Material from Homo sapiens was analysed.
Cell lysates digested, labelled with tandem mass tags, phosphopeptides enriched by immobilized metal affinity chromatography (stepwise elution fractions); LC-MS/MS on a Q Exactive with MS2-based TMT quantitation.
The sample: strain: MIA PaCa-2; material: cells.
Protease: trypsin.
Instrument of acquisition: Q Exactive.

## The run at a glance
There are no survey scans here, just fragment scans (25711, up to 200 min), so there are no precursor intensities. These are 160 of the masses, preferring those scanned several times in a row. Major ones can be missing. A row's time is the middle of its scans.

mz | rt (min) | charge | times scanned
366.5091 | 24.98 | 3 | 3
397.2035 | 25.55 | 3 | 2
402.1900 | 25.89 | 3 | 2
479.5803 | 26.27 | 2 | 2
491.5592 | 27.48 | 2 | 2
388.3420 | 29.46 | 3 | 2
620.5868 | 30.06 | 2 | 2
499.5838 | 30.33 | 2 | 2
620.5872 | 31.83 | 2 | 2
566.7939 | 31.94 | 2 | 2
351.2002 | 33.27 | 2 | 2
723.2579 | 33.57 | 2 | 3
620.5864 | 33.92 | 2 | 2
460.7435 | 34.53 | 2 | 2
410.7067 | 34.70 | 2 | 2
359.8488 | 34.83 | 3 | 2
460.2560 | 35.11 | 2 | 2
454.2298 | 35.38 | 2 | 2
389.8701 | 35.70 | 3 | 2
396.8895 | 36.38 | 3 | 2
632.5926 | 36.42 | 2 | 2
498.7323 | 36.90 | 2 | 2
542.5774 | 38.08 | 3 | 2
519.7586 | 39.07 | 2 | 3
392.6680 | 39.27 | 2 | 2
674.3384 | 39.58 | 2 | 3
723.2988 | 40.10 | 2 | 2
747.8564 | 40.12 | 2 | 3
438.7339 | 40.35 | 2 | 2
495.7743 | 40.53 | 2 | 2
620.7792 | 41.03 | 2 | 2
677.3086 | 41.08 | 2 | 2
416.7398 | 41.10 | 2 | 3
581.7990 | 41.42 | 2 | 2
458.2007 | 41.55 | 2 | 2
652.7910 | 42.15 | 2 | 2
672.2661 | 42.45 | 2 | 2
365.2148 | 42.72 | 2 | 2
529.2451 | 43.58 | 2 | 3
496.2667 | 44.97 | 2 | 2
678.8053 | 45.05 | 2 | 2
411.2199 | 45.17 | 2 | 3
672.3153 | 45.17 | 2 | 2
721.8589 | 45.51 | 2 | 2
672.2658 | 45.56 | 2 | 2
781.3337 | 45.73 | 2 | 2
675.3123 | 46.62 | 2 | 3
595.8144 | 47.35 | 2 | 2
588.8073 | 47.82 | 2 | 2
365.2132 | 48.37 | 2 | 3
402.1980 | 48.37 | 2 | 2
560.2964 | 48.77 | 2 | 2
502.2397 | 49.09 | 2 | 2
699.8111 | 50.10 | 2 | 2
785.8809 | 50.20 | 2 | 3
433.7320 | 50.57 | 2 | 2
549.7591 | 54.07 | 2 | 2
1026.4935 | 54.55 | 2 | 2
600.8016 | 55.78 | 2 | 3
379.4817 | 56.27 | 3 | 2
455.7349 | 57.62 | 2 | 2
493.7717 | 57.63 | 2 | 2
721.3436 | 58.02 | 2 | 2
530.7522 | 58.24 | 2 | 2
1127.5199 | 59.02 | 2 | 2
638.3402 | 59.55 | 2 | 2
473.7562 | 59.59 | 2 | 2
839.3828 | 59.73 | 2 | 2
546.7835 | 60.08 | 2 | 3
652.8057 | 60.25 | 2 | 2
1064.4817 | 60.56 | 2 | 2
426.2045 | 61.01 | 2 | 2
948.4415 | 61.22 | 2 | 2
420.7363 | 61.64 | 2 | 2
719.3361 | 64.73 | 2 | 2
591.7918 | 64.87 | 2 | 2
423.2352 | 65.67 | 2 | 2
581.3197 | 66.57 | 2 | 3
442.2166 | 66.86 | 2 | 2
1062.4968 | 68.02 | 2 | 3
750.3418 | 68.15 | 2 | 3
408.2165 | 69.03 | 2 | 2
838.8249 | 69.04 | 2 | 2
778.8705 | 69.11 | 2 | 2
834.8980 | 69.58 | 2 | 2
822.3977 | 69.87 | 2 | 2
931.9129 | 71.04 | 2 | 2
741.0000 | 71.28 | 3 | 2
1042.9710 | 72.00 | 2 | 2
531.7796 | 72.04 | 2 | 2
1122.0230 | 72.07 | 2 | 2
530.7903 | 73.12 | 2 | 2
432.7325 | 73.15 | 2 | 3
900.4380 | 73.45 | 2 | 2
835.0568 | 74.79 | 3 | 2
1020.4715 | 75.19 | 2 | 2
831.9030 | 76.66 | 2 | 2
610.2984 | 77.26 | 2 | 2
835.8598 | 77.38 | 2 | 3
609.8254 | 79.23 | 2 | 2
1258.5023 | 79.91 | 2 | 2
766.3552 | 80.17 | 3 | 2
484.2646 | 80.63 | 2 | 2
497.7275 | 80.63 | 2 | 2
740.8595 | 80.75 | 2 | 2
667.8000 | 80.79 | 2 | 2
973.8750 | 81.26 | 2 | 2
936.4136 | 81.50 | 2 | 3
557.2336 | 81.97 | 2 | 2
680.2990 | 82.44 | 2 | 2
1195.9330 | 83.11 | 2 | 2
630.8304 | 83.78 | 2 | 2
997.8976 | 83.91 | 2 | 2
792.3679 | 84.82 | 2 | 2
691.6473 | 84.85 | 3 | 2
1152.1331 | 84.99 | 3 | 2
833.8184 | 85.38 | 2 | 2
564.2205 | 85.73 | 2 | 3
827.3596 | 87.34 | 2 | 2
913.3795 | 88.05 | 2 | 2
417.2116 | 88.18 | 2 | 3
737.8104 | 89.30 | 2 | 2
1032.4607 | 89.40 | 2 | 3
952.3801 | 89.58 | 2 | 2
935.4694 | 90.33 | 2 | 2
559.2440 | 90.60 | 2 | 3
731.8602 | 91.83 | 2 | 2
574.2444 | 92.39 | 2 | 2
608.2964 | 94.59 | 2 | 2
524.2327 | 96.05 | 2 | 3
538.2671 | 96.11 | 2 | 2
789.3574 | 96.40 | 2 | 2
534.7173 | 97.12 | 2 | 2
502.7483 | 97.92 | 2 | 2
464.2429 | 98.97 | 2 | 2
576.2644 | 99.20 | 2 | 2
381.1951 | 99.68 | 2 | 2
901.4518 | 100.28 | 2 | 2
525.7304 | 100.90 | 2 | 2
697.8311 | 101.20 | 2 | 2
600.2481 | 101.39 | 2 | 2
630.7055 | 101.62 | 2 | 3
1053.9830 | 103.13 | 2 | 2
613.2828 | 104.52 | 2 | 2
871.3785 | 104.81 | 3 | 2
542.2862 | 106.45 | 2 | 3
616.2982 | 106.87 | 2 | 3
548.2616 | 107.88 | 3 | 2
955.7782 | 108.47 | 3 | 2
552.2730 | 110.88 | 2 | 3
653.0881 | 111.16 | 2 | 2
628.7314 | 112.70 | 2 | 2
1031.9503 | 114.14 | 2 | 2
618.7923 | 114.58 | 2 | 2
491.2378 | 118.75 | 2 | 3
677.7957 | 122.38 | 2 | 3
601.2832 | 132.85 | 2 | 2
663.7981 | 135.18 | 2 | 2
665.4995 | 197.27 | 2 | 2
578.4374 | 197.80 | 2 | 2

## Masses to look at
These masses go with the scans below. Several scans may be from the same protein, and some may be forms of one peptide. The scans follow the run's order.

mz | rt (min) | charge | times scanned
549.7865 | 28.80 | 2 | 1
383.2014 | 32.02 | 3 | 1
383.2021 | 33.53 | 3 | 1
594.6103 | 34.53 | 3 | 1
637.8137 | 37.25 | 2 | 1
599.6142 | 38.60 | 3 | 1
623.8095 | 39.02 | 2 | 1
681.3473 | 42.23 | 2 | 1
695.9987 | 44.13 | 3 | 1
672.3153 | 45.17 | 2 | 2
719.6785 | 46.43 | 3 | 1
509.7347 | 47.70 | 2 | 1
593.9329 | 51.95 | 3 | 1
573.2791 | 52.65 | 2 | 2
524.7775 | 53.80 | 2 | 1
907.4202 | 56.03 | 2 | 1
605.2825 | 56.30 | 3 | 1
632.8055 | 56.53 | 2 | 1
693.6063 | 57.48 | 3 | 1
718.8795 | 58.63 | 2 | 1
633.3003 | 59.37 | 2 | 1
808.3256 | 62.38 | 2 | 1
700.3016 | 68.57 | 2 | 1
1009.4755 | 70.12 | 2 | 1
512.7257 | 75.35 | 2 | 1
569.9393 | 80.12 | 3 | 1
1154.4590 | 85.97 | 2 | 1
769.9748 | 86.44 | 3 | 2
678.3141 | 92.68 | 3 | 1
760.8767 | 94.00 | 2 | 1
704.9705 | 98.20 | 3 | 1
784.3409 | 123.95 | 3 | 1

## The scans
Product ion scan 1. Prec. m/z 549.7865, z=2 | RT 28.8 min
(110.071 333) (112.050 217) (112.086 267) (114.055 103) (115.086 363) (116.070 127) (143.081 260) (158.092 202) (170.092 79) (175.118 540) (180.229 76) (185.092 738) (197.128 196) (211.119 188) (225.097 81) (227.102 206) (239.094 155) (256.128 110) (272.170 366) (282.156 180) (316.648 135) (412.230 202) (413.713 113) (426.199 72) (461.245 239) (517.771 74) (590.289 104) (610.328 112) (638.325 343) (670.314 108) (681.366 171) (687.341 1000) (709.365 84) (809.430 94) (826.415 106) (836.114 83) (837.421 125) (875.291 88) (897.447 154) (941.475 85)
Assignments:
- 175.12: y1 +R
- 461.25: y4 +AQS
- 590.29: y5 +E
- 687.34: y6 +P
- 114.06: b1 +[Acetyl]-A
- 185.09: b2 +A
- 256.13: b3 +A
- 412.23: b4 +R
- 638.33: b6 +PE
- 709.37: b7 +A
- 837.42: b8 +Q
- 158.09: y1-NH3
- 670.31: y6-NH3
- 826.42: y7-NH3
- 413.71: y7-NH3++
- 897.45: y8-NH3
- 610.33: a6
- 681.37: a7
- 809.43: a8
- 115.09: int(AA-CO)
- 143.08: int(AA)
- 227.10: int(PE)
- 426.20: int(PEAQ)
- 112.09: imm(R-NH3)
Potential peptides:
#1 [Acetyl]-AAARPEAQSR - confident
Protein: Zinc finger protein 784 (ZNF784, Q8NCA9)

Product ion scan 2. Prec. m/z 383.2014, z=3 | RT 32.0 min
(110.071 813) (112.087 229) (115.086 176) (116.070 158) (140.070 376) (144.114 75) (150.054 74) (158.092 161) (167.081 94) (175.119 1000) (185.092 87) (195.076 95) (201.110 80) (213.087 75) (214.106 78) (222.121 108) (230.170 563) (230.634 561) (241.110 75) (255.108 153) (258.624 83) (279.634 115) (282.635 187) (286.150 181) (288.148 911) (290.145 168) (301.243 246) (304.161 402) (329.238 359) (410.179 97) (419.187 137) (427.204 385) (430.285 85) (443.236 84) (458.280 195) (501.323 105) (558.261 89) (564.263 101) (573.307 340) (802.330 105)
Assignments:
- 175.12: y1 +R
- 304.16: y2 +E
- 230.63: y3++ +R
- 288.15: y4++ +D
- 410.18: y6++ +EN[Deamidated]
- 329.24: b1 +[TMT6plex]-V
- 458.28: b2 +E
- 573.31: b3 +N[Deamidated]
- 158.09: y1-NH3
- 286.15: y2-H2O
- 443.24: y3-NH3
- 222.12: y3-NH3++
- 558.26: y4-NH3
- 279.63: y4-NH3++
- 802.33: y6-NH3
- 301.24: a1
- 430.29: a2
- 112.09: imm(R-NH3)
- 230.17: cleaved tag
Potential peptides:
#1 [TMT6plex]-VEN[Deamidated]DRER - confident
Protein: SR-related and CTD-associated factor 4 (SCAF4, O95104)

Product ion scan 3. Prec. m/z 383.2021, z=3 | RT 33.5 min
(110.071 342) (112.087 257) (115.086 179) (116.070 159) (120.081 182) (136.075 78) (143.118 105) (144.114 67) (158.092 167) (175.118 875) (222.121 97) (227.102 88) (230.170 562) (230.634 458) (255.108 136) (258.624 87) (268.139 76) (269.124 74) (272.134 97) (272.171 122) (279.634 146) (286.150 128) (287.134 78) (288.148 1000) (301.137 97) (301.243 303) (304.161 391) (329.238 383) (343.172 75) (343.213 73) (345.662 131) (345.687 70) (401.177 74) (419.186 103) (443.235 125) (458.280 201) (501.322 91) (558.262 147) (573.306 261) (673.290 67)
Same precursor as scan 2, but 2 min later. The peaks in common include scan 2's b1, b2, b3, y1, y2, y3++ and y4++.
Assignments:
- 175.12: y1 +R
- 304.16: y2 +E
- 230.63: y3++ +R
- 288.15: y4++ +D
- 345.66: y5++ +N[Deamidated]
- 329.24: b1 +[TMT6plex]-V
- 458.28: b2 +E
- 573.31: b3 +N[Deamidated]
- 158.09: y1-NH3
- 286.15: y2-H2O
- 287.13: y2-NH3
- 443.24: y3-NH3
- 222.12: y3-NH3++
- 558.26: y4-NH3
- 279.63: y4-NH3++
- 673.29: y5-NH3
- 401.18: y6-H2O++
- 301.24: a1
- 272.13: int(DR)
- 112.09: imm(R-NH3)
- 230.17: cleaved tag
Potential peptides:
#1 [TMT6plex]-VEN[Deamidated]DRER - confident
Protein: SR-related and CTD-associated factor 4 (SCAF4, O95104)

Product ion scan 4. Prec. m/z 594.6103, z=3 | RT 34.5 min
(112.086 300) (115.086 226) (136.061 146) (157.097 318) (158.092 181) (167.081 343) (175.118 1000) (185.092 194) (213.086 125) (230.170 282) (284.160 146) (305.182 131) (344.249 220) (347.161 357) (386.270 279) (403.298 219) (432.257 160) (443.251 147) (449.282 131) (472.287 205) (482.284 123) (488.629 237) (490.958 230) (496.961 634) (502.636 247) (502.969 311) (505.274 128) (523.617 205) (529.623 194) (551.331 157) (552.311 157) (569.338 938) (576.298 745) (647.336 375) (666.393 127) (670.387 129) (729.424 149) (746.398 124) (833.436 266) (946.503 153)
Assignments: nothing assigned
Potential peptides: unassigned

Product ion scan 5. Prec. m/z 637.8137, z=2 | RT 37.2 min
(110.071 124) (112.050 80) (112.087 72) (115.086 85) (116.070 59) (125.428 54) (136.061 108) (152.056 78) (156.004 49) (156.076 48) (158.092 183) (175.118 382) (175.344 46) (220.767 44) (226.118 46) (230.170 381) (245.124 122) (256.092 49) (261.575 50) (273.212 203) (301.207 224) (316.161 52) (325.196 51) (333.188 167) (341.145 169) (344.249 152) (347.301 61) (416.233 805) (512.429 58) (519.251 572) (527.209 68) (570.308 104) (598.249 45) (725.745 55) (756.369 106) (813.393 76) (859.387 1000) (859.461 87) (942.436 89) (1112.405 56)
Assignments:
- 175.12: y1 +R
- 333.19: y3 +AS
- 519.25: y5 +GE
- 859.39: y9
- 301.21: b1 +[TMT6plex]-A
- 416.23: b2 +D
- 570.31: b4 +PG
- 756.37: b6 +AD
- 813.39: b7 +G
- 942.44: b8 +E
- 158.09: y1-NH3
- 245.12: y2-NH3
- 316.16: y3-NH3
- 273.21: a1
- 226.12: int(PGA)
- 341.15: int(DPGA)
- 527.21: int(PGADGE)
- 112.09: imm(R-NH3)
- 230.17: cleaved tag
Potential peptides:
#1 [TMT6plex]-ADPGADGEASR - confident
Protein: DNA polymerase epsilon catalytic subunit A (POLE, Q07864)

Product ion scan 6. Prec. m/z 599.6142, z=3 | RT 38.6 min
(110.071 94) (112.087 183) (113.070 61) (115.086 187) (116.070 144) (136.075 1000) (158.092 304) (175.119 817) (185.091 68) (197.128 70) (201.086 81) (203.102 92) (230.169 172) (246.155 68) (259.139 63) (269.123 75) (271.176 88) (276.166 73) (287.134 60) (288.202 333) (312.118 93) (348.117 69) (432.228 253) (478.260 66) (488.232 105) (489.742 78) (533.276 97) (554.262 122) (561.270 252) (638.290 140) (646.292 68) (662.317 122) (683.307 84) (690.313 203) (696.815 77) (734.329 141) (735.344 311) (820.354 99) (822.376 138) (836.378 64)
Assignments:
- 175.12: y1 +R
- 276.17: y2 +T
- 478.26: y4 +TT
- 638.29: y5 +C[Carbamidomethyl]
- 735.34: y6 +P
- 822.38: y7 +S
- 489.74: y8++ +R
- 554.26: y9++ +E
- 683.31: y11++ +EE
- 432.23: b2 +[TMT6plex]-SD
- 561.27: b3 +E
- 690.31: b4 +E
- 488.23: b6++ +ER
- 158.09: y1-NH3
- 259.14: y2-NH3
- 533.28: a3
- 662.32: a4
- 185.09: int(SP)
- 203.10: int(TT)
- 112.09: imm(R-NH3)
- 230.17: cleaved tag
Potential peptides:
#1 [TMT6plex]-SDEEERSPC[Carbamidomethyl]TTTR - confident
Protein: Tumor necrosis factor receptor superfamily member 10A (TNFRSF10A, O00220)

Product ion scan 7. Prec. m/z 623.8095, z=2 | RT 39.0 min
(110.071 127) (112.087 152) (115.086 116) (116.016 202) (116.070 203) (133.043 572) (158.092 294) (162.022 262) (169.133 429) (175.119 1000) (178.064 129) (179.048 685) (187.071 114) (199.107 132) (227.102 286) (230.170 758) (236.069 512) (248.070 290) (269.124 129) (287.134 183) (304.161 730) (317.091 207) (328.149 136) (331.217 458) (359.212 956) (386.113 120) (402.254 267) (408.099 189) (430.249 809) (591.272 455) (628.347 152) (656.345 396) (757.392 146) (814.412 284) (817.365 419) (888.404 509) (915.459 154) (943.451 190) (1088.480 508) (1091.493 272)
Assignments:
- 175.12: y1 +R
- 304.16: y2 +E
- 591.27: y5 +TGE
- 817.37: y7 +PE
- 888.40: y8 +A
- 359.21: b1 +[TMT6plex]-E
- 430.25: b2 +A
- 656.35: b4 +PE
- 757.39: b5 +T
- 814.41: b6 +G
- 943.45: b7 +E
- 158.09: y1-NH3
- 287.13: y2-NH3
- 331.22: a1
- 402.25: a2
- 628.35: a4
- 915.46: a7
- 187.07: int(GE)
- 199.11: int(PE-CO)
- 227.10: int(PE)
- 328.15: int(PET)
- 112.09: imm(R-NH3)
- 230.17: cleaved tag
Potential peptides:
#1 [TMT6plex]-EAPETGEER - confident
Protein: Nucleolar protein 9 (NOP9, Q86U38)

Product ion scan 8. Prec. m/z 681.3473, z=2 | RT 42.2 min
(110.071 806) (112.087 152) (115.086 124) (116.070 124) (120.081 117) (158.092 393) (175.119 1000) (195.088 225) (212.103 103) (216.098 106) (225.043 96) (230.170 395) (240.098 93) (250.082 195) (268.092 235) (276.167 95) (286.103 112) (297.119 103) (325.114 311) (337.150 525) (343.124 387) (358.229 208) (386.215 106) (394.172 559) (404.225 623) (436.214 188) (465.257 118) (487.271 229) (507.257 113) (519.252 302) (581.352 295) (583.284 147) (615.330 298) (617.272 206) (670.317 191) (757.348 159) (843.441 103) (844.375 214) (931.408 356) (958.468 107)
Assignments:
- 175.12: y1 +R
- 276.17: y2 +T
- 404.23: y3 +Q
- 519.25: y4 +N[Deamidated]
- 358.23: b1 +[TMT6plex]-Q
- 487.27: b2 +E
- 615.33: b3 +Q
- 843.44: b5 +ID
- 958.47: b6 +N[Deamidated]
- 158.09: y1-NH3
- 386.22: y3-H2O
- 112.09: imm(R-NH3)
- 230.17: cleaved tag
Potential peptides:
#1 [TMT6plex]-QEQIDN[Deamidated]QTR - confident
Protein: Spectrin alpha chain, non-erythrocytic 1 (SPTAN1, Q13813)

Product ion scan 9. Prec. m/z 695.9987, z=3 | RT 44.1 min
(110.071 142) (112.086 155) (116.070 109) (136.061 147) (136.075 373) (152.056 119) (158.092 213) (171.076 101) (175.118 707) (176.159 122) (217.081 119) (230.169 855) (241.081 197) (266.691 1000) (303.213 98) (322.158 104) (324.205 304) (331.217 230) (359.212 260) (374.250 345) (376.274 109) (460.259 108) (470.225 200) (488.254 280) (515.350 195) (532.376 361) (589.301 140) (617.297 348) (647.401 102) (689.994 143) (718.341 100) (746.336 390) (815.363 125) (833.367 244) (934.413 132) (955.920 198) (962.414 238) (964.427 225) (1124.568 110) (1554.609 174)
Assignments:
- 175.12: y1 +R
- 532.38: y2 +K[TMT6plex]
- 266.69: y2++
- 647.40: y3 +D
- 324.21: y3++
- 1124.57: y8
- 359.21: b1 +[TMT6plex]-E
- 488.25: b2 +E
- 617.30: b3 +E
- 746.34: b4 +E
- 833.37: b5 +S
- 962.41: b6 +E
- 1554.61: b12
- 158.09: y1-NH3
- 515.35: y2-NH3
- 815.36: b5-H2O
- 331.22: a1
- 460.26: a2
- 589.30: a3
- 718.34: a4
- 934.41: a6
- 689.99: p-H2O+++
- 217.08: int(ES)
- 112.09: imm(R-NH3)
- 230.17: cleaved tag
Potential peptides:
#1 [TMT6plex]-EEEESESSTSDDK[TMT6plex]R - confident
Protein: Transcription termination factor 4, mitochondrial (MTERF4, Q7Z6M4)

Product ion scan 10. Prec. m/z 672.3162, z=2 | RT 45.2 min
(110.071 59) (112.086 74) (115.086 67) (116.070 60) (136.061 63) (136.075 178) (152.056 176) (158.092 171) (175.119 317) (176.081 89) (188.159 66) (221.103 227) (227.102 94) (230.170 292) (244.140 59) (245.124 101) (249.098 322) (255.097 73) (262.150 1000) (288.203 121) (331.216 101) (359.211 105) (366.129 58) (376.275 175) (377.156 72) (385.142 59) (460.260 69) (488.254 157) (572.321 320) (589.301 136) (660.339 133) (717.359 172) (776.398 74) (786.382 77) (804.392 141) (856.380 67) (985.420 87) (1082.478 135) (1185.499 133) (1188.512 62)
Assignments:
- 175.12: y1 +R
- 262.15: y2 +S
- 856.38: y8
- 985.42: y9 +E
- 359.21: b1 +[TMT6plex]-E
- 488.25: b2 +E
- 589.30: b3 +T
- 660.34: b4 +A
- 717.36: b5 +G
- 804.39: b6 +S
- 1082.48: b8 +YD
- 158.09: y1-NH3
- 244.14: y2-H2O
- 245.12: y2-NH3
- 786.38: b6-H2O
- 331.22: a1
- 460.26: a2
- 776.40: a6
- 366.13: int(SYD)
- 112.09: imm(R-NH3)
- 136.08: imm(Y)
- 230.17: cleaved tag
Potential peptides:
#1 [TMT6plex]-EETAGSYDSR - confident
Protein: Protein diaphanous homolog 1 (DIAPH1, O60610)

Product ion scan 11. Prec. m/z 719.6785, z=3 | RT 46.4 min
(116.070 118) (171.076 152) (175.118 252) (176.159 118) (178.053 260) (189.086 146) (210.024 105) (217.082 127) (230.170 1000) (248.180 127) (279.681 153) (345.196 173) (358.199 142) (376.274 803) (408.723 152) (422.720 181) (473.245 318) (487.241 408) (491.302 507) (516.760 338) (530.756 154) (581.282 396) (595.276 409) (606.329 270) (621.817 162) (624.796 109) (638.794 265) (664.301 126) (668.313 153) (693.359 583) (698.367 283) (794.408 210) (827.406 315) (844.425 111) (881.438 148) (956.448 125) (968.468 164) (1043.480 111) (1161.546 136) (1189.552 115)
Assignments:
- 376.27: y1 +K[TMT6plex]
- 491.30: y2 +D
- 606.33: y3 +D
- 693.36: y4 +S
- 794.41: y5 +T
- 881.44: y6 +S
- 968.47: y7 +S
- 358.20: b4++
- 844.43: b5 +E
- 422.72: b5++
- 487.24: b6++ +E
- 530.76: b7++ +S
- 1189.55: b8 +E
- 595.28: b8++
- 638.79: b9++ +S
- 698.37: b4-NH3
- 827.41: b5-NH3
- 956.45: b6-NH3
- 1043.48: b7-NH3
- 1161.55: a8
- 171.08: int(ST-H2O)
- 189.09: int(ST)
- 217.08: int(ES)
- 230.17: cleaved tag
Potential peptides:
#1 [TMT6plex]-AREEEESESSTSDDK[TMT6plex] - confident
Protein: Transcription termination factor 4, mitochondrial (MTERF4, Q7Z6M4)

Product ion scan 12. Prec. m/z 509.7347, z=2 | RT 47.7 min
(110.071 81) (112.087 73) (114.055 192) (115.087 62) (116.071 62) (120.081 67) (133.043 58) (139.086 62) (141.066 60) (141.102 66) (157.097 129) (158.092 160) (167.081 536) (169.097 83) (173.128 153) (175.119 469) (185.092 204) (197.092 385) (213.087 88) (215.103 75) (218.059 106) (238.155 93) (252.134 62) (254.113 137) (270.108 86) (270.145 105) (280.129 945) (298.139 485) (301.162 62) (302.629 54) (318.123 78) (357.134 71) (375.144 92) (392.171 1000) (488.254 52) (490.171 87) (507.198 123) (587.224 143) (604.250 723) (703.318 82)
Assignments:
- 175.12: y1 +R
- 392.17: y3 +GC[Carbamidomethyl]
- 507.20: y4 +D
- 604.25: y5 +P
- 302.63: y5++
- 703.32: y6 +V
- 114.06: b1 +[Acetyl]-A
- 215.10: b2 +T
- 158.09: y1-NH3
- 318.12: y2-NH3
- 375.14: y3-NH3
- 490.17: y4-NH3
- 587.22: y5-NH3
- 197.09: b2-H2O
- 298.14: b3-H2O
- 185.09: int(PD-CO)
- 213.09: int(PD)
- 218.06: int(GC[Carbamidomethyl])
- 270.11: int(PDG)
- 112.09: imm(R-NH3)
- 133.04: imm(C(cam))
Potential peptides:
#1 [Acetyl]-ATTVPDGC[Carbamidomethyl]R - confident
Protein: Retinoic acid-induced protein 3 (GPRC5A, Q8NFJ5)

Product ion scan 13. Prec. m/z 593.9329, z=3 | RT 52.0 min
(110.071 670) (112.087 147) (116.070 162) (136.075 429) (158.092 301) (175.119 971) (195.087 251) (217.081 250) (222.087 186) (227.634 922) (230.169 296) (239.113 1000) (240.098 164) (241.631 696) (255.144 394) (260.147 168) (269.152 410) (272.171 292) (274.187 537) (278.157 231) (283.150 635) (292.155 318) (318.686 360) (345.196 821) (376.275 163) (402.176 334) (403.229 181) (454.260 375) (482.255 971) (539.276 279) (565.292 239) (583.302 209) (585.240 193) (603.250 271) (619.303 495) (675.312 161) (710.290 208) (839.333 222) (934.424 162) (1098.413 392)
Assignments:
- 175.12: y1 +R
- 272.17: y2 +P
- 710.29: y5 +DYC[Carbamidomethyl]
- 839.33: y6 +E
- 1098.41: y9 +SGD
- 345.20: b1 +[TMT6plex]-D
- 482.26: b2 +H
- 241.63: b2++
- 583.30: b3 +T
- 292.16: b3++
- 158.09: y1-NH3
- 255.14: y2-NH3
- 565.29: b3-H2O
- 283.15: b3-H2O++
- 454.26: a2
- 239.11: int(HT)
- 110.07: imm(H)
- 112.09: imm(R-NH3)
- 136.08: imm(Y)
- 230.17: cleaved tag
Potential peptides:
#1 [TMT6plex]-DHTVSGDEDYC[Carbamidomethyl]PR - confident
Protein: Tyrosine-protein kinase BAZ1B (BAZ1B, Q9UIG0)

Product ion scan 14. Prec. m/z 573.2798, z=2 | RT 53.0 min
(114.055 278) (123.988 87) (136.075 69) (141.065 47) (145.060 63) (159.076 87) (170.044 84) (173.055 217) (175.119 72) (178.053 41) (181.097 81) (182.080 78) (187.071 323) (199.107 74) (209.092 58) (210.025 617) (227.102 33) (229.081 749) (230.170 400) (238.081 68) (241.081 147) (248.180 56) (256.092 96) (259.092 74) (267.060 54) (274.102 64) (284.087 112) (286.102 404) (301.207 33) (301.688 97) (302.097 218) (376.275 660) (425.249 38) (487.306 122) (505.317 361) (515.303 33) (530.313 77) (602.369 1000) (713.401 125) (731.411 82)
Assignments:
- 376.28: y1 +K[TMT6plex]
- 505.32: y2 +E
- 602.37: y3 +P
- 731.41: y4 +E
- 114.06: b1 +[Acetyl]-A
- 229.08: b2 +D
- 286.10: b3 +G
- 487.31: y2-H2O
- 713.40: y4-H2O
- 145.06: int(DG-CO)
- 159.08: int(GE-CO)
- 173.06: int(DG)
- 187.07: int(GE)
- 199.11: int(EP-CO)
- 209.09: int(EP-H2O)
- 227.10: int(EP)
- 241.08: int(EE-H2O)
- 259.09: int(EE)
- 284.09: int(DGE-H2O)
- 302.10: int(DGE)
- 230.17: cleaved tag
Potential peptides:
#1 [Acetyl]-ADGEEPEK[TMT6plex] - confident
Protein: NEDD8-activating enzyme E1 catalytic subunit (UBA3, Q8TBC4)

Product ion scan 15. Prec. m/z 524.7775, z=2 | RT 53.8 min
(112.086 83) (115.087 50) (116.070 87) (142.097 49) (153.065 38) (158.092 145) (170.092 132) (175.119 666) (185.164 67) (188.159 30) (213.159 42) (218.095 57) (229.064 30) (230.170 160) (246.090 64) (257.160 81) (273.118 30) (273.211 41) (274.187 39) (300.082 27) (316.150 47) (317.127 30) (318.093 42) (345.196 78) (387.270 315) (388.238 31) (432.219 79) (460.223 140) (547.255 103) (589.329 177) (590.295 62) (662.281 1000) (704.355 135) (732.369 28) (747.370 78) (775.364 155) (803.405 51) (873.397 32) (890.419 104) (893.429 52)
Assignments:
- 175.12: y1 +R
- 274.19: y2 +V
- 387.27: y3 +L
- 589.33: y5 +SD
- 704.36: y6 +D
- 345.20: b1 +[TMT6plex]-D
- 460.22: b2 +D
- 547.26: b3 +S
- 662.28: b4 +D
- 775.36: b5 +L
- 158.09: y1-NH3
- 257.16: y2-NH3
- 747.37: a5
- 185.16: int(LV-CO)
- 213.16: int(LV)
- 300.08: int(DSD-H2O)
- 316.15: int(SDL)
- 318.09: int(DSD)
- 112.09: imm(R-NH3)
- 230.17: cleaved tag
Potential peptides:
#1 [TMT6plex]-DDSDLVR - confident
Protein: Sister chromatid cohesion protein PDS5 homolog B (PDS5B, Q9NTI5)

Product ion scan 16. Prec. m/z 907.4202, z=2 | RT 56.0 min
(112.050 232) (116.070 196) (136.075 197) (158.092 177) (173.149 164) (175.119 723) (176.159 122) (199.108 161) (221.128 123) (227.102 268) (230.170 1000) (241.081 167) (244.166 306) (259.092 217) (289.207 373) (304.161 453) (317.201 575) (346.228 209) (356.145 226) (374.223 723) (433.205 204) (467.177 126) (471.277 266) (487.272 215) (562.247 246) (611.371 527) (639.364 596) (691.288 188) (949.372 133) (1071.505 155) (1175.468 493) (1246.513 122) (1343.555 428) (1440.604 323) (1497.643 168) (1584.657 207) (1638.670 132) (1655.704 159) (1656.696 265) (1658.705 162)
Assignments:
- 175.12: y1 +R
- 304.16: y2 +E
- 433.21: y3 +E
- 562.25: y4 +E
- 691.29: y5 +E
- 949.37: y7 +EE
- 1175.47: y9 +PE
- 1246.51: y10 +A
- 1343.56: y11 +P
- 1440.60: y12 +P
- 1497.64: y13 +G
- 317.20: b1 +[TMT6plex]-S
- 374.22: b2 +G
- 471.28: b3 +P
- 639.36: b5 +PA
- 158.09: y1-NH3
- 289.21: a1
- 346.23: a2
- 611.37: a5
- 199.11: int(PE-CO)
- 227.10: int(PE)
- 241.08: int(EE-H2O)
- 259.09: int(EE)
- 356.15: int(PEE)
- 230.17: cleaved tag
Potential peptides:
#1 [TMT6plex]-SGPPAPEEEEEEER - confident
Protein: Sister chromatid cohesion protein PDS5 homolog B (PDS5B, Q9NTI5)

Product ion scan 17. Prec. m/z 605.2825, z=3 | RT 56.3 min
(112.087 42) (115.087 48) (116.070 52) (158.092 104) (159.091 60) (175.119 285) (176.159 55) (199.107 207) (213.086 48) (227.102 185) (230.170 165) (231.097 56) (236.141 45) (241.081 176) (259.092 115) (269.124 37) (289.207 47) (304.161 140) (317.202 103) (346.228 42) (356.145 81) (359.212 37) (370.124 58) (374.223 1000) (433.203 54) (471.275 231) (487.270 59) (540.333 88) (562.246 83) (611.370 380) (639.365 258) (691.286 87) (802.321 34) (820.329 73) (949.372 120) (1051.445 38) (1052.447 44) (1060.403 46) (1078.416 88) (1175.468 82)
The same neutral mass as scan 16, in a different charge state and at about the same time. The peaks in common include scan 16's b5, y1, y2, y3, y4, y5, y7 and y9.
Assignments:
- 175.12: y1 +R
- 304.16: y2 +E
- 433.20: y3 +E
- 562.25: y4 +E
- 691.29: y5 +E
- 820.33: y6 +E
- 949.37: y7 +E
- 1078.42: y8 +E
- 1175.47: y9 +P
- 317.20: b1 +[TMT6plex]-S
- 374.22: b2 +G
- 471.28: b3 +P
- 639.37: b5 +PA
- 158.09: y1-NH3
- 802.32: y6-H2O
- 1060.40: y8-H2O
- 289.21: a1
- 346.23: a2
- 611.37: a5
- 199.11: int(PE-CO)
- 227.10: int(PE)
- 231.10: int(EE-CO)
- 241.08: int(EE-H2O)
- 259.09: int(EE)
- 356.15: int(PEE)
- 112.09: imm(R-NH3)
- 230.17: cleaved tag
Potential peptides:
#1 [TMT6plex]-SGPPAPEEEEEEER - confident
Protein: Sister chromatid cohesion protein PDS5 homolog B (PDS5B, Q9NTI5)

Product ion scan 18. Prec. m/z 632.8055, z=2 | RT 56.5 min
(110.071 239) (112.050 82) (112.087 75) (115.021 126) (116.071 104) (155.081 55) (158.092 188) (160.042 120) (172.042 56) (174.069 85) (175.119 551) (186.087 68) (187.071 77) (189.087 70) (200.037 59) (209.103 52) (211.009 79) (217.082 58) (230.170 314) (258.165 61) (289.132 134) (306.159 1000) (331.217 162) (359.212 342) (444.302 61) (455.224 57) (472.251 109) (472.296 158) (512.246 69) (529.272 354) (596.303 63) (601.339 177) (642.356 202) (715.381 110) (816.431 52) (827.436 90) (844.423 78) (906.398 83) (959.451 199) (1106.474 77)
Assignments:
- 175.12: y1 +R
- 306.16: y2 +M
- 906.40: y7
- 359.21: b1 +[TMT6plex]-E
- 472.30: b2 +I
- 601.34: b3 +E
- 715.38: b4 +N
- 844.42: b5 +E
- 959.45: b6 +D
- 158.09: y1-NH3
- 289.13: y2-NH3
- 331.22: a1
- 444.30: a2
- 816.43: a5
- 112.09: imm(R-NH3)
- 230.17: cleaved tag
Potential peptides:
#1 [TMT6plex]-EIENEDMR - confident
Protein: Protein diaphanous homolog 1 (DIAPH1, O60610)

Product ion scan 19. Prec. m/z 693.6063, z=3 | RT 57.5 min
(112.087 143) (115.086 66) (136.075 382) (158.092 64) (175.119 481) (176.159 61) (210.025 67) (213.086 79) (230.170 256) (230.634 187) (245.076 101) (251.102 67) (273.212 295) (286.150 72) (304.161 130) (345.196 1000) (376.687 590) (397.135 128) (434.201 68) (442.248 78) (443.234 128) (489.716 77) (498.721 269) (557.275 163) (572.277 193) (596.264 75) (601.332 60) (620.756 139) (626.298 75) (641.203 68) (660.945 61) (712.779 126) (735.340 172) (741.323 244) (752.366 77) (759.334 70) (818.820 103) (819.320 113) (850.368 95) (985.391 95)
Assignments:
- 175.12: y1 +R
- 304.16: y2 +E
- 230.63: y3++ +R
- 752.37: y5 +YE
- 376.69: y5++
- 434.20: y6++ +D
- 498.72: y7++ +E
- 620.76: y9++ +ED
- 345.20: b1 +[TMT6plex]-D
- 442.25: b2 +P
- 557.28: b3 +D
- 158.09: y1-NH3
- 286.15: y2-H2O
- 443.23: y3-NH3
- 572.28: y4-NH3
- 735.34: y5-NH3
- 850.37: y6-NH3
- 489.72: y7-H2O++
- 712.78: y11-H3PO4++
- 818.82: y13-H3PO4++
- 626.30: b4-H3PO4
- 741.32: b5-H3PO4
- 985.39: b7-H3PO4
- 660.95: p-H3PO4+++
- 213.09: int(PD)
- 245.08: int(DE)
- 112.09: imm(R-NH3)
- 136.08: imm(Y)
- 230.17: cleaved tag
- 819.32: y13-H3PO4++ M+1
Potential peptides:
#1 [TMT6plex]-DPDS[Phospho]DEDEDYERER - confident
Protein: Splicing factor 45 (RBM17, Q96I25)

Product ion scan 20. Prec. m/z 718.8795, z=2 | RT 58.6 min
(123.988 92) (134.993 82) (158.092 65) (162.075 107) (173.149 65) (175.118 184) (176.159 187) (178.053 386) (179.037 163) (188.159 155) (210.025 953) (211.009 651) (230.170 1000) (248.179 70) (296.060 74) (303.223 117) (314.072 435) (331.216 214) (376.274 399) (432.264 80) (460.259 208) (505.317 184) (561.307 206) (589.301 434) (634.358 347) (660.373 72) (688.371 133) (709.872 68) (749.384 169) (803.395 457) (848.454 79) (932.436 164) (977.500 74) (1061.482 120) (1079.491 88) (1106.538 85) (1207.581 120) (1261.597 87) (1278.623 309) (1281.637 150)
Assignments:
- 376.27: y1 +K[TMT6plex]
- 505.32: y2 +E
- 634.36: y3 +E
- 749.38: y4 +D
- 848.45: y5 +V
- 977.50: y6 +E
- 1106.54: y7 +E
- 331.22: b1 +[TMT6plex]-T
- 460.26: b2 +E
- 589.30: b3 +E
- 688.37: b4 +V
- 803.40: b5 +D
- 932.44: b6 +E
- 1061.48: b7 +E
- 303.22: a1
- 432.26: a2
- 561.31: a3
- 660.37: a4
- 709.87: p-H2O++
- 230.17: cleaved tag
Potential peptides:
#1 [TMT6plex]-TEEVDEEK[TMT6plex] - confident
Protein: Tyrosine-protein kinase BAZ1B (BAZ1B, Q9UIG0)

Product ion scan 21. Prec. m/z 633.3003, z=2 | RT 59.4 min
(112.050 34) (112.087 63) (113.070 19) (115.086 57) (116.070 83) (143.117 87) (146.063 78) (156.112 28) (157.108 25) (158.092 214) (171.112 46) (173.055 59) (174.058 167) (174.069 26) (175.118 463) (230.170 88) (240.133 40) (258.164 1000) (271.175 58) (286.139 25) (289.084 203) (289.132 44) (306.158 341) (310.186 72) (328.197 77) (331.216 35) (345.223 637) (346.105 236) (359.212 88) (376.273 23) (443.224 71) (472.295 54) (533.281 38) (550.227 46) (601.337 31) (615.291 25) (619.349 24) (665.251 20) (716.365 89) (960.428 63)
Compared with scan 18, this peptide measures about 0.99 Da heavier. The peaks in common include that scan's b1, b2, b3, y1 and y2. Shifted by that mass: scan 18's b4 to 716.37, b6 to 960.43.
Assignments:
- 175.12: y1 +R
- 306.16: y2 +M
- 550.23: y4 +ED
- 665.25: y5 +N[Deamidated]
- 359.21: b1 +[TMT6plex]-E
- 472.30: b2 +I
- 601.34: b3 +E
- 716.37: b4 +N[Deamidated]
- 960.43: b6 +ED
- 157.11: y1-H2O
- 158.09: y1-NH3
- 289.13: y2-NH3
- 331.22: a1
- 112.09: imm(R-NH3)
- 230.17: cleaved tag
Potential peptides:
#1 [TMT6plex]-EIEN[Deamidated]EDMR - confident
Protein: Protein diaphanous homolog 1 (DIAPH1, O60610)

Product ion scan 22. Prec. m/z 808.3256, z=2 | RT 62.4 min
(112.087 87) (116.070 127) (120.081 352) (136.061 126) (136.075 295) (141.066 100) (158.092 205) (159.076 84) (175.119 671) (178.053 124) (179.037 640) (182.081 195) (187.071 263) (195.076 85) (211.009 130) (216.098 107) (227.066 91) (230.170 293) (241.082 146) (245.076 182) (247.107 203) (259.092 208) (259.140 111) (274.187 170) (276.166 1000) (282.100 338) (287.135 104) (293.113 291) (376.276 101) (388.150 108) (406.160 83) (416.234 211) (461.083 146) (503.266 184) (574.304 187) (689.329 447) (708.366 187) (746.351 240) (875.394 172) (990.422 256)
Assignments:
- 182.08: y1 +Y
- 416.23: b2 +[TMT6plex]-AD
- 503.27: b3 +S
- 574.30: b4 +A
- 689.33: b5 +D
- 746.35: b6 +G
- 875.39: b7 +E
- 990.42: b8 +D
- 293.11: y2-H2O
- 136.08: imm(Y)
- 230.17: cleaved tag
Potential peptides:
#1 [TMT6plex]-ADSADGEDEGEEY - confident
Protein: Tubulin alpha-1C chain (TUBA1C, Q9BQE3)

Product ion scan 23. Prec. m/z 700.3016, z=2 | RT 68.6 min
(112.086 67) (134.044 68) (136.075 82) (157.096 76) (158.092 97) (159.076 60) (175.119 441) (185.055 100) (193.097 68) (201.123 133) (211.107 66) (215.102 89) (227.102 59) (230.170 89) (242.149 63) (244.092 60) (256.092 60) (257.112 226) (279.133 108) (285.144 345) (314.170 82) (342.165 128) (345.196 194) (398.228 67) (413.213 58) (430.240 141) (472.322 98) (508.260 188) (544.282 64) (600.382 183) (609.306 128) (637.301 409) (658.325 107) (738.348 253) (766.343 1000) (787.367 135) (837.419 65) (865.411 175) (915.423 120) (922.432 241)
Assignments:
- 134.04: y1 +D
- 345.20: b1 +[TMT6plex]-D
- 508.26: b2 +Y
- 637.30: b3 +E
- 766.34: b4 +E
- 865.41: b5 +V
- 922.43: b6 +G
- 609.31: a3
- 738.35: a4
- 837.42: a5
- 157.10: int(VG)
- 159.08: int(SA)
- 244.09: int(GAD)
- 136.08: imm(Y)
- 230.17: cleaved tag
Potential peptides:
#1 [TMT6plex]-DYEEVGADSAD - fairly confident
Protein: Tubulin alpha-1C chain (TUBA1C, Q9BQE3)

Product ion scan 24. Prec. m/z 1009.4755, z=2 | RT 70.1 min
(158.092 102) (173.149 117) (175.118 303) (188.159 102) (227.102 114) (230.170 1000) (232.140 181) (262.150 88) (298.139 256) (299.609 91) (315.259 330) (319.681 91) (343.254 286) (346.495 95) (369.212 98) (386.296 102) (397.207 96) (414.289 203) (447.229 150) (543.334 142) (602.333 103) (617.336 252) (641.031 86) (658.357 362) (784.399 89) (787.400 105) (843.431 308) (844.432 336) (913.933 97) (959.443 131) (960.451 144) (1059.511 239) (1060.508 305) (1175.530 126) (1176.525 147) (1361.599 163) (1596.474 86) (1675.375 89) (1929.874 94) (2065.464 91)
Assignments:
- 175.12: y1 +R
- 262.15: y2 +S
- 447.23: y4 +GQ
- 617.34: y6 +AV
- 843.43: y8 +PE
- 1059.51: y10 +SE
- 343.25: b1 +[TMT6plex]-L
- 414.29: b2 +A
- 543.33: b3 +E
- 658.36: b4 +D
- 787.40: b5 +E
- 844.43: b6 +G
- 959.44: b7 +D
- 1175.53: b9 +SE
- 158.09: y1-NH3
- 315.26: a1
- 386.30: a2
- 227.10: int(EP)
- 298.14: int(PEA)
- 397.21: int(PEAV)
- 230.17: cleaved tag
- 960.45: b7 M+1
- 1060.51: y10 M+1
- 1176.53: b9 M+1
Potential peptides:
#1 [TMT6plex]-LAEDEGDSEPEAVGQSR - confident
Protein: Tyrosine-protein kinase BAZ1B (BAZ1B, Q9UIG0)

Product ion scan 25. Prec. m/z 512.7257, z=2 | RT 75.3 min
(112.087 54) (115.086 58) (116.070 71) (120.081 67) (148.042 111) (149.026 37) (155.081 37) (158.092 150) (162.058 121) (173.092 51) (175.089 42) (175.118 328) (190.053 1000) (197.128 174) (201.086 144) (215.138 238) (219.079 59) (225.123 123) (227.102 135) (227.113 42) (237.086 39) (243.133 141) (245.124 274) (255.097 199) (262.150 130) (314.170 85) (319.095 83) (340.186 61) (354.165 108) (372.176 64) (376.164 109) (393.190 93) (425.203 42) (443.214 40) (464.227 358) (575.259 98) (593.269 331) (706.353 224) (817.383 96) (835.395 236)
Assignments:
- 175.12: y1 +R
- 262.15: y2 +S
- 393.19: y3 +M
- 464.23: y4 +A
- 593.27: y5 +E
- 706.35: y6 +L
- 835.40: y7 +E
- 190.05: b1 +[Acetyl]-M[Oxidation]
- 319.10: b2 +E
- 158.09: y1-NH3
- 245.12: y2-NH3
- 376.16: y3-NH3
- 575.26: y5-H2O
- 817.38: y7-H2O
- 255.10: b2-CH4SO
- 162.06: a1
- 173.09: int(EA-CO)
- 201.09: int(EA)
- 215.14: int(EL-CO)
- 219.08: int(MS)
- 225.12: int(EL-H2O)
- 243.13: int(EL)
- 314.17: int(LEA)
- 354.17: int(ELE-H2O)
- 372.18: int(ELE)
- 443.21: int(ELEA)
- 112.09: imm(R-NH3)
Potential peptides:
#1 [Acetyl]-M[Oxidation]ELEAMSR - confident
Protein: Dolichyl-diphosphooligosaccharide--protein glycosyltransferase subunit TMEM258 (TMEM258, P61165)

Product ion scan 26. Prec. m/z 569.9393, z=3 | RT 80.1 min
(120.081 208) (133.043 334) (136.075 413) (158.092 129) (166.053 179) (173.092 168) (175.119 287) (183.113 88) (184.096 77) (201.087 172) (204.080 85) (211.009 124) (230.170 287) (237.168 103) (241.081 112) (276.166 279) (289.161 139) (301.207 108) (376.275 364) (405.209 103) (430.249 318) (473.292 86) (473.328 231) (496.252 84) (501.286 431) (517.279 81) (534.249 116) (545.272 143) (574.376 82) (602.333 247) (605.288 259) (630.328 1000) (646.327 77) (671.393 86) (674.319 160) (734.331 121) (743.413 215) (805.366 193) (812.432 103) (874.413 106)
Assignments:
- 175.12: y1 +R
- 276.17: y2 +T
- 405.21: y3 +E
- 534.25: y4 +E
- 605.29: y5 +A
- 734.33: y6 +E
- 805.37: y7 +A
- 301.21: b1 +[TMT6plex]-A
- 430.25: b2 +E
- 501.29: b3 +A
- 630.33: b4 +E
- 743.41: b5 +L
- 158.09: y1-NH3
- 473.29: a3
- 602.33: a4
- 173.09: int(EA-CO)
- 201.09: int(EA)
- 133.04: imm(C(cam))
- 230.17: cleaved tag
Potential peptides:
#1 [TMT6plex]-AEAELC[Carbamidomethyl]AEAEETR - confident
Protein: Myosin-14 (MYH14, Q7Z406)

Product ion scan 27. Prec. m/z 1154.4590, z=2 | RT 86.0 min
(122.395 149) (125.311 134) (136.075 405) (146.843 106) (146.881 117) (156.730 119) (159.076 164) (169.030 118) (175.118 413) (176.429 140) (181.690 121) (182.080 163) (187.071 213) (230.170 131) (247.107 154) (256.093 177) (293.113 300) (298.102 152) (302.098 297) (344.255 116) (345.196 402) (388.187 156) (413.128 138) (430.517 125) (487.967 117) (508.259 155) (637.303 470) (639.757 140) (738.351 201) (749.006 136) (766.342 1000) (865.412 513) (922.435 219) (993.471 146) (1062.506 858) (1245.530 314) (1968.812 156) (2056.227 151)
Compared with scan 23, the neutral mass is about 908.31 Da heavier. Shared peaks include scan 23's b1, b2, b3, b4, b5 and b6.
Assignments:
- 182.08: y1 +Y
- 345.20: b1 +[TMT6plex]-D
- 508.26: b2 +Y
- 637.30: b3 +E
- 766.34: b4 +E
- 865.41: b5 +V
- 922.44: b6 +G
- 993.47: b7 +A
- 293.11: y2-H2O
- 738.35: a4
- 159.08: int(SA)
- 187.07: int(AD)
- 302.10: int(DGE)
- 136.08: imm(Y)
- 230.17: cleaved tag
Potential peptides:
#1 [TMT6plex]-DYEEVGADSADGEDEGEEY - fairly confident
Protein: Tubulin alpha-1C chain (TUBA1C, Q9BQE3)

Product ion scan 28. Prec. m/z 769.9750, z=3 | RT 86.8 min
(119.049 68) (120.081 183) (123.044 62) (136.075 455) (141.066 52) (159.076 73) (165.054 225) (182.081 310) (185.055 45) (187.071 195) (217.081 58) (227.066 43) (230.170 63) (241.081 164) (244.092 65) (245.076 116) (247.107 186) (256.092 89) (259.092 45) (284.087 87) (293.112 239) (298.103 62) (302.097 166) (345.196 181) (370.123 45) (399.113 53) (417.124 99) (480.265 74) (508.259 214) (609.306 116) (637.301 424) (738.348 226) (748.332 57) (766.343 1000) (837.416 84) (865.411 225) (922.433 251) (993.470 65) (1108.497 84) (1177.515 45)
The same neutral mass as scan 27, at another charge. Recurring here: scan 27's b1, b2, b3, b4, b5, b6, b7 and y1.
Assignments:
- 182.08: y1 +Y
- 345.20: b1 +[TMT6plex]-D
- 508.26: b2 +Y
- 637.30: b3 +E
- 766.34: b4 +E
- 865.41: b5 +V
- 922.43: b6 +G
- 993.47: b7 +A
- 1108.50: b8 +D
- 293.11: y2-H2O
- 748.33: b4-H2O
- 1177.52: b9-H2O
- 480.27: a2
- 609.31: a3
- 738.35: a4
- 837.42: a5
- 141.07: int(SA-H2O)
- 159.08: int(SA)
- 187.07: int(AD)
- 217.08: int(ED-CO)
- 227.07: int(ED-H2O)
- 241.08: int(EE-H2O)
- 244.09: int(GAD)
- 245.08: int(ED)
- 259.09: int(EE)
- 284.09: int(DGE-H2O)
- 302.10: int(DGE)
- 417.12: int(DGED)
- 136.08: imm(Y)
- 230.17: cleaved tag
Potential peptides:
#1 [TMT6plex]-DYEEVGADSADGEDEGEEY - confident
Protein: Tubulin alpha-1C chain (TUBA1C, Q9BQE3)

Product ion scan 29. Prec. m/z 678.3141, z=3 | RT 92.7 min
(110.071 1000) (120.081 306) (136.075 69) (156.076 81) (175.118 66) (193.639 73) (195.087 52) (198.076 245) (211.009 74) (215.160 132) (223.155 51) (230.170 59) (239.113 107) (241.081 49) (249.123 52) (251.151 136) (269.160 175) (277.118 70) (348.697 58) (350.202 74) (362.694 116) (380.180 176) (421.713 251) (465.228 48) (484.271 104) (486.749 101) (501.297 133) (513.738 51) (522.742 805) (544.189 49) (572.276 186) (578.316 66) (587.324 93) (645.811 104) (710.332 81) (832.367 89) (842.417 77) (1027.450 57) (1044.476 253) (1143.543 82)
Assignments:
- 269.16: y2 +HL
- 193.64: b1++ +[TMT6plex]-R
- 501.30: b2 +D
- 251.15: b2++
- 842.42: b5 +PED
- 421.71: b5++
- 465.23: b6++ +S
- 1044.48: b7 +D
- 522.74: b7++
- 1143.54: b8 +V
- 572.28: b8++
- 645.81: b9++ +F
- 710.33: b10++ +E
- 832.37: b12++ +ED
- 484.27: b2-NH3
- 1027.45: b7-NH3
- 513.74: b7-H2O++
- 239.11: int(TH)
- 249.12: int(FE-CO)
- 277.12: int(FE)
- 544.19: int(PEDSD)
- 110.07: imm(H)
- 120.08: imm(F)
- 230.17: cleaved tag
Potential peptides:
#1 [TMT6plex]-RDPEDSDVFEEDTHL - confident
Protein: Podocalyxin-like protein 2 (PODXL2, Q9NZ53)

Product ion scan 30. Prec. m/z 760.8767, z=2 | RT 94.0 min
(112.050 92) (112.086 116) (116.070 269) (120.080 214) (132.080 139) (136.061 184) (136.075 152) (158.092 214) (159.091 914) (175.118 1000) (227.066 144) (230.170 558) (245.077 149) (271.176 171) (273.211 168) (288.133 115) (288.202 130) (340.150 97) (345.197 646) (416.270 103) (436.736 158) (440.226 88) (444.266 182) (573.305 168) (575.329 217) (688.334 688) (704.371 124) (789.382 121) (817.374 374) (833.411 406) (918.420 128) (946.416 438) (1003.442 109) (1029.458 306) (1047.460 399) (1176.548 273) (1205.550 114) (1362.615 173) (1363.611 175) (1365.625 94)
Assignments:
- 175.12: y1 +R
- 288.20: y2 +I
- 575.33: y4 +TW
- 704.37: y5 +E
- 833.41: y6 +E
- 1176.55: y9 +VED
- 345.20: b1 +[TMT6plex]-D
- 444.27: b2 +V
- 573.31: b3 +E
- 688.33: b4 +D
- 817.37: b5 +E
- 946.42: b6 +E
- 1047.46: b7 +T
- 158.09: y1-NH3
- 271.18: y2-NH3
- 1029.46: b7-H2O
- 416.27: a2
- 789.38: a5
- 918.42: a6
- 227.07: int(ED-H2O)
- 245.08: int(ED)
- 288.13: int(TW)
- 112.09: imm(R-NH3)
- 159.09: imm(W)
- 230.17: cleaved tag
Potential peptides:
#1 [TMT6plex]-DVEDEETWIR - confident
Protein: Spectrin alpha chain, non-erythrocytic 1 (SPTAN1, Q13813)

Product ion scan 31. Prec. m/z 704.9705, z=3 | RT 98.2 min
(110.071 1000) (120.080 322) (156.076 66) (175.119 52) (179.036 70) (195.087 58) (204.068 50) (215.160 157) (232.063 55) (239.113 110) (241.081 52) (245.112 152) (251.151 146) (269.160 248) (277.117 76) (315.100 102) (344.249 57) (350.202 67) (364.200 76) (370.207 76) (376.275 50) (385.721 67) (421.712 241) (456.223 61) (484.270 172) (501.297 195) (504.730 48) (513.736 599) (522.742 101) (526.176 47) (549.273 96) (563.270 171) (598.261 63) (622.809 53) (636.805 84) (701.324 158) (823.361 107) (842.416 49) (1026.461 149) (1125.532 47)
Relative to scan 29, the neutral mass is about 79.97 Da heavier. Shared peaks include scan 29's b2, b2++, b5, b5++ and y2.
Assignments:
- 269.16: y2 +HL
- 370.21: y3 +T
- 501.30: b2 +[TMT6plex]-RD
- 251.15: b2++
- 364.20: b4++ +PE
- 842.42: b5 +D
- 421.71: b5++
- 484.27: b2-NH3
- 456.22: b6-H3PO4++
- 1026.46: b7-H3PO4
- 513.74: b7-H3PO4++
- 1125.53: b8-H3PO4
- 563.27: b8-H3PO4++
- 636.81: b9-H3PO4++
- 701.32: b10-H3PO4++
- 823.36: b12-H3PO4++
- 239.11: int(TH)
- 277.12: int(FE)
- 110.07: imm(H)
- 120.08: imm(F)
Potential peptides:
#1 [TMT6plex]-RDPEDS[Phospho]DVFEEDTHL - confident
Protein: Podocalyxin-like protein 2 (PODXL2, Q9NZ53)

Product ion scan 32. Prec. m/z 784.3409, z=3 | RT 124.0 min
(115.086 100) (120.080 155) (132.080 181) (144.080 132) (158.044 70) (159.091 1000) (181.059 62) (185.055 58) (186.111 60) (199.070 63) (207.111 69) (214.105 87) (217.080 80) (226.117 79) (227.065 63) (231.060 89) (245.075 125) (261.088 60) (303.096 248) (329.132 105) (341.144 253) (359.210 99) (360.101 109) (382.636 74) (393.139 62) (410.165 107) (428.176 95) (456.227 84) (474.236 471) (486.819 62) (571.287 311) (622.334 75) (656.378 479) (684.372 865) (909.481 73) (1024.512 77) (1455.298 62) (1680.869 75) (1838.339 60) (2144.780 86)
Assignments:
- 359.21: b1 +[TMT6plex]-E
- 474.24: b2 +D
- 571.29: b3 +P
- 684.37: b4 +L
- 909.48: b6 +PQ
- 1024.51: b7 +D
- 456.23: b2-H2O
- 656.38: a4
- 217.08: int(DE-CO)
- 226.12: int(PQ)
- 227.07: int(DE-H2O)
- 245.08: int(DE)
- 341.14: int(PQD)
- 360.10: int(DED)
- 428.18: int(PQDS)
- 120.08: imm(F)
- 159.09: imm(W)
Potential peptides:
#1 [TMT6plex]-EDPLPQDSFEGVDEDEWD - fairly confident
Protein: Coronin-7 (CORO7, P57737)

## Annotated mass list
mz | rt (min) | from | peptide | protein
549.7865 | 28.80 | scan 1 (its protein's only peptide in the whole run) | [Acetyl]-AAARPEAQSR | ZNF784 (rests on one peptide)
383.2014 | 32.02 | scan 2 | [TMT6plex]-VEN[Deamidated]DRER | SCAF4
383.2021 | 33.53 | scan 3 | [TMT6plex]-VEN[Deamidated]DRER | SCAF4
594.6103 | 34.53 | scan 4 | unassigned | -
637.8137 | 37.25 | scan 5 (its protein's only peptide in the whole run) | [TMT6plex]-ADPGADGEASR | POLE (rests on one peptide)
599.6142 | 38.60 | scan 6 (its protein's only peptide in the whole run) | [TMT6plex]-SDEEERSPC[Carbamidomethyl]TTTR | TNFRSF10A (rests on one peptide)
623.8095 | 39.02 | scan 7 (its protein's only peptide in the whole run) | [TMT6plex]-EAPETGEER | NOP9 (rests on one peptide)
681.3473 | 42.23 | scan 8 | [TMT6plex]-QEQIDN[Deamidated]QTR | SPTAN1
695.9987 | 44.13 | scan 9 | [TMT6plex]-EEEESESSTSDDK[TMT6plex]R | MTERF4
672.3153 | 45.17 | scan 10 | [TMT6plex]-EETAGSYDSR | DIAPH1
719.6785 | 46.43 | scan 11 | [TMT6plex]-AREEEESESSTSDDK[TMT6plex] | MTERF4
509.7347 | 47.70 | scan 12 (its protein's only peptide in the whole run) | [Acetyl]-ATTVPDGC[Carbamidomethyl]R | GPRC5A (rests on one peptide)
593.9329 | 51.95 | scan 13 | [TMT6plex]-DHTVSGDEDYC[Carbamidomethyl]PR | BAZ1B
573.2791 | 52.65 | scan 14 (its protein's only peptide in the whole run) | [Acetyl]-ADGEEPEK[TMT6plex] | UBA3 (rests on one peptide)
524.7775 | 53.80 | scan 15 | [TMT6plex]-DDSDLVR | PDS5B
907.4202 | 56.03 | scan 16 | [TMT6plex]-SGPPAPEEEEEEER | PDS5B
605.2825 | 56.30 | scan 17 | [TMT6plex]-SGPPAPEEEEEEER | PDS5B
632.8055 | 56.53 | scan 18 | [TMT6plex]-EIENEDMR | DIAPH1
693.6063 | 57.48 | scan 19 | [TMT6plex]-DPDS[Phospho]DEDEDYERER | RBM17
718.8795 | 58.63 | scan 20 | [TMT6plex]-TEEVDEEK[TMT6plex] | BAZ1B
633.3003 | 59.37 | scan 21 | [TMT6plex]-EIEN[Deamidated]EDMR | DIAPH1
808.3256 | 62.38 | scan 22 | [TMT6plex]-ADSADGEDEGEEY | TUBA1C
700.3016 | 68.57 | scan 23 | [TMT6plex]-DYEEVGADSAD | TUBA1C
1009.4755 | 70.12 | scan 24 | [TMT6plex]-LAEDEGDSEPEAVGQSR | BAZ1B
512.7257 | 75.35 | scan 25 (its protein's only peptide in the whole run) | [Acetyl]-M[Oxidation]ELEAMSR | TMEM258 (rests on one peptide)
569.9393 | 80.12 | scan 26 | [TMT6plex]-AEAELC[Carbamidomethyl]AEAEETR | MYH14
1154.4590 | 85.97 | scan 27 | [TMT6plex]-DYEEVGADSADGEDEGEEY | TUBA1C
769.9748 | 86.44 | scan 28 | [TMT6plex]-DYEEVGADSADGEDEGEEY | TUBA1C
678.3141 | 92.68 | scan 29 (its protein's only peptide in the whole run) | [TMT6plex]-RDPEDSDVFEEDTHL | PODXL2 (rests on one peptide)
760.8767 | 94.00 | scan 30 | [TMT6plex]-DVEDEETWIR | SPTAN1
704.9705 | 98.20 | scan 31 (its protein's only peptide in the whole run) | [TMT6plex]-RDPEDS[Phospho]DVFEEDTHL | PODXL2 (rests on one peptide)
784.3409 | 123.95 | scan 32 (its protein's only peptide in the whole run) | [TMT6plex]-EDPLPQDSFEGVDEDEWD | CORO7 (rests on one peptide)

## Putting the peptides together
- Scans 8 and 30: 2 peptides of Spectrin alpha chain, non-erythrocytic 1 (SPTAN1, Q13813). These scans cover residues 792-801 and 1046-1054 of its 2472 residues.
- Scans 9 and 11: 2 peptides of Transcription termination factor 4, mitochondrial (MTERF4, Q7Z6M4). These scans cover residues 321-336 of its 381 residues.
- Scans 10, 18 and 21: 2 peptides of Protein diaphanous homolog 1 (DIAPH1, O60610). These scans cover residues 203-212 and 352-359 of its 1272 residues.
- Scans 13, 20 and 24: 3 peptides of Tyrosine-protein kinase BAZ1B (BAZ1B, Q9UIG0). These scans cover residues 943-955, 1130-1137 and 1461-1477 of its 1483 residues.
- Scans 15, 16 and 17: 2 peptides of Sister chromatid cohesion protein PDS5 homolog B (PDS5B, Q9NTI5). These scans cover residues 1202-1208 and 1319-1332 of its 1447 residues.
- Scans 22, 23, 27 and 28: 3 peptides of Tubulin alpha-1C chain (TUBA1C, Q9BQE3). These scans cover residues 431-449 of its 449 residues.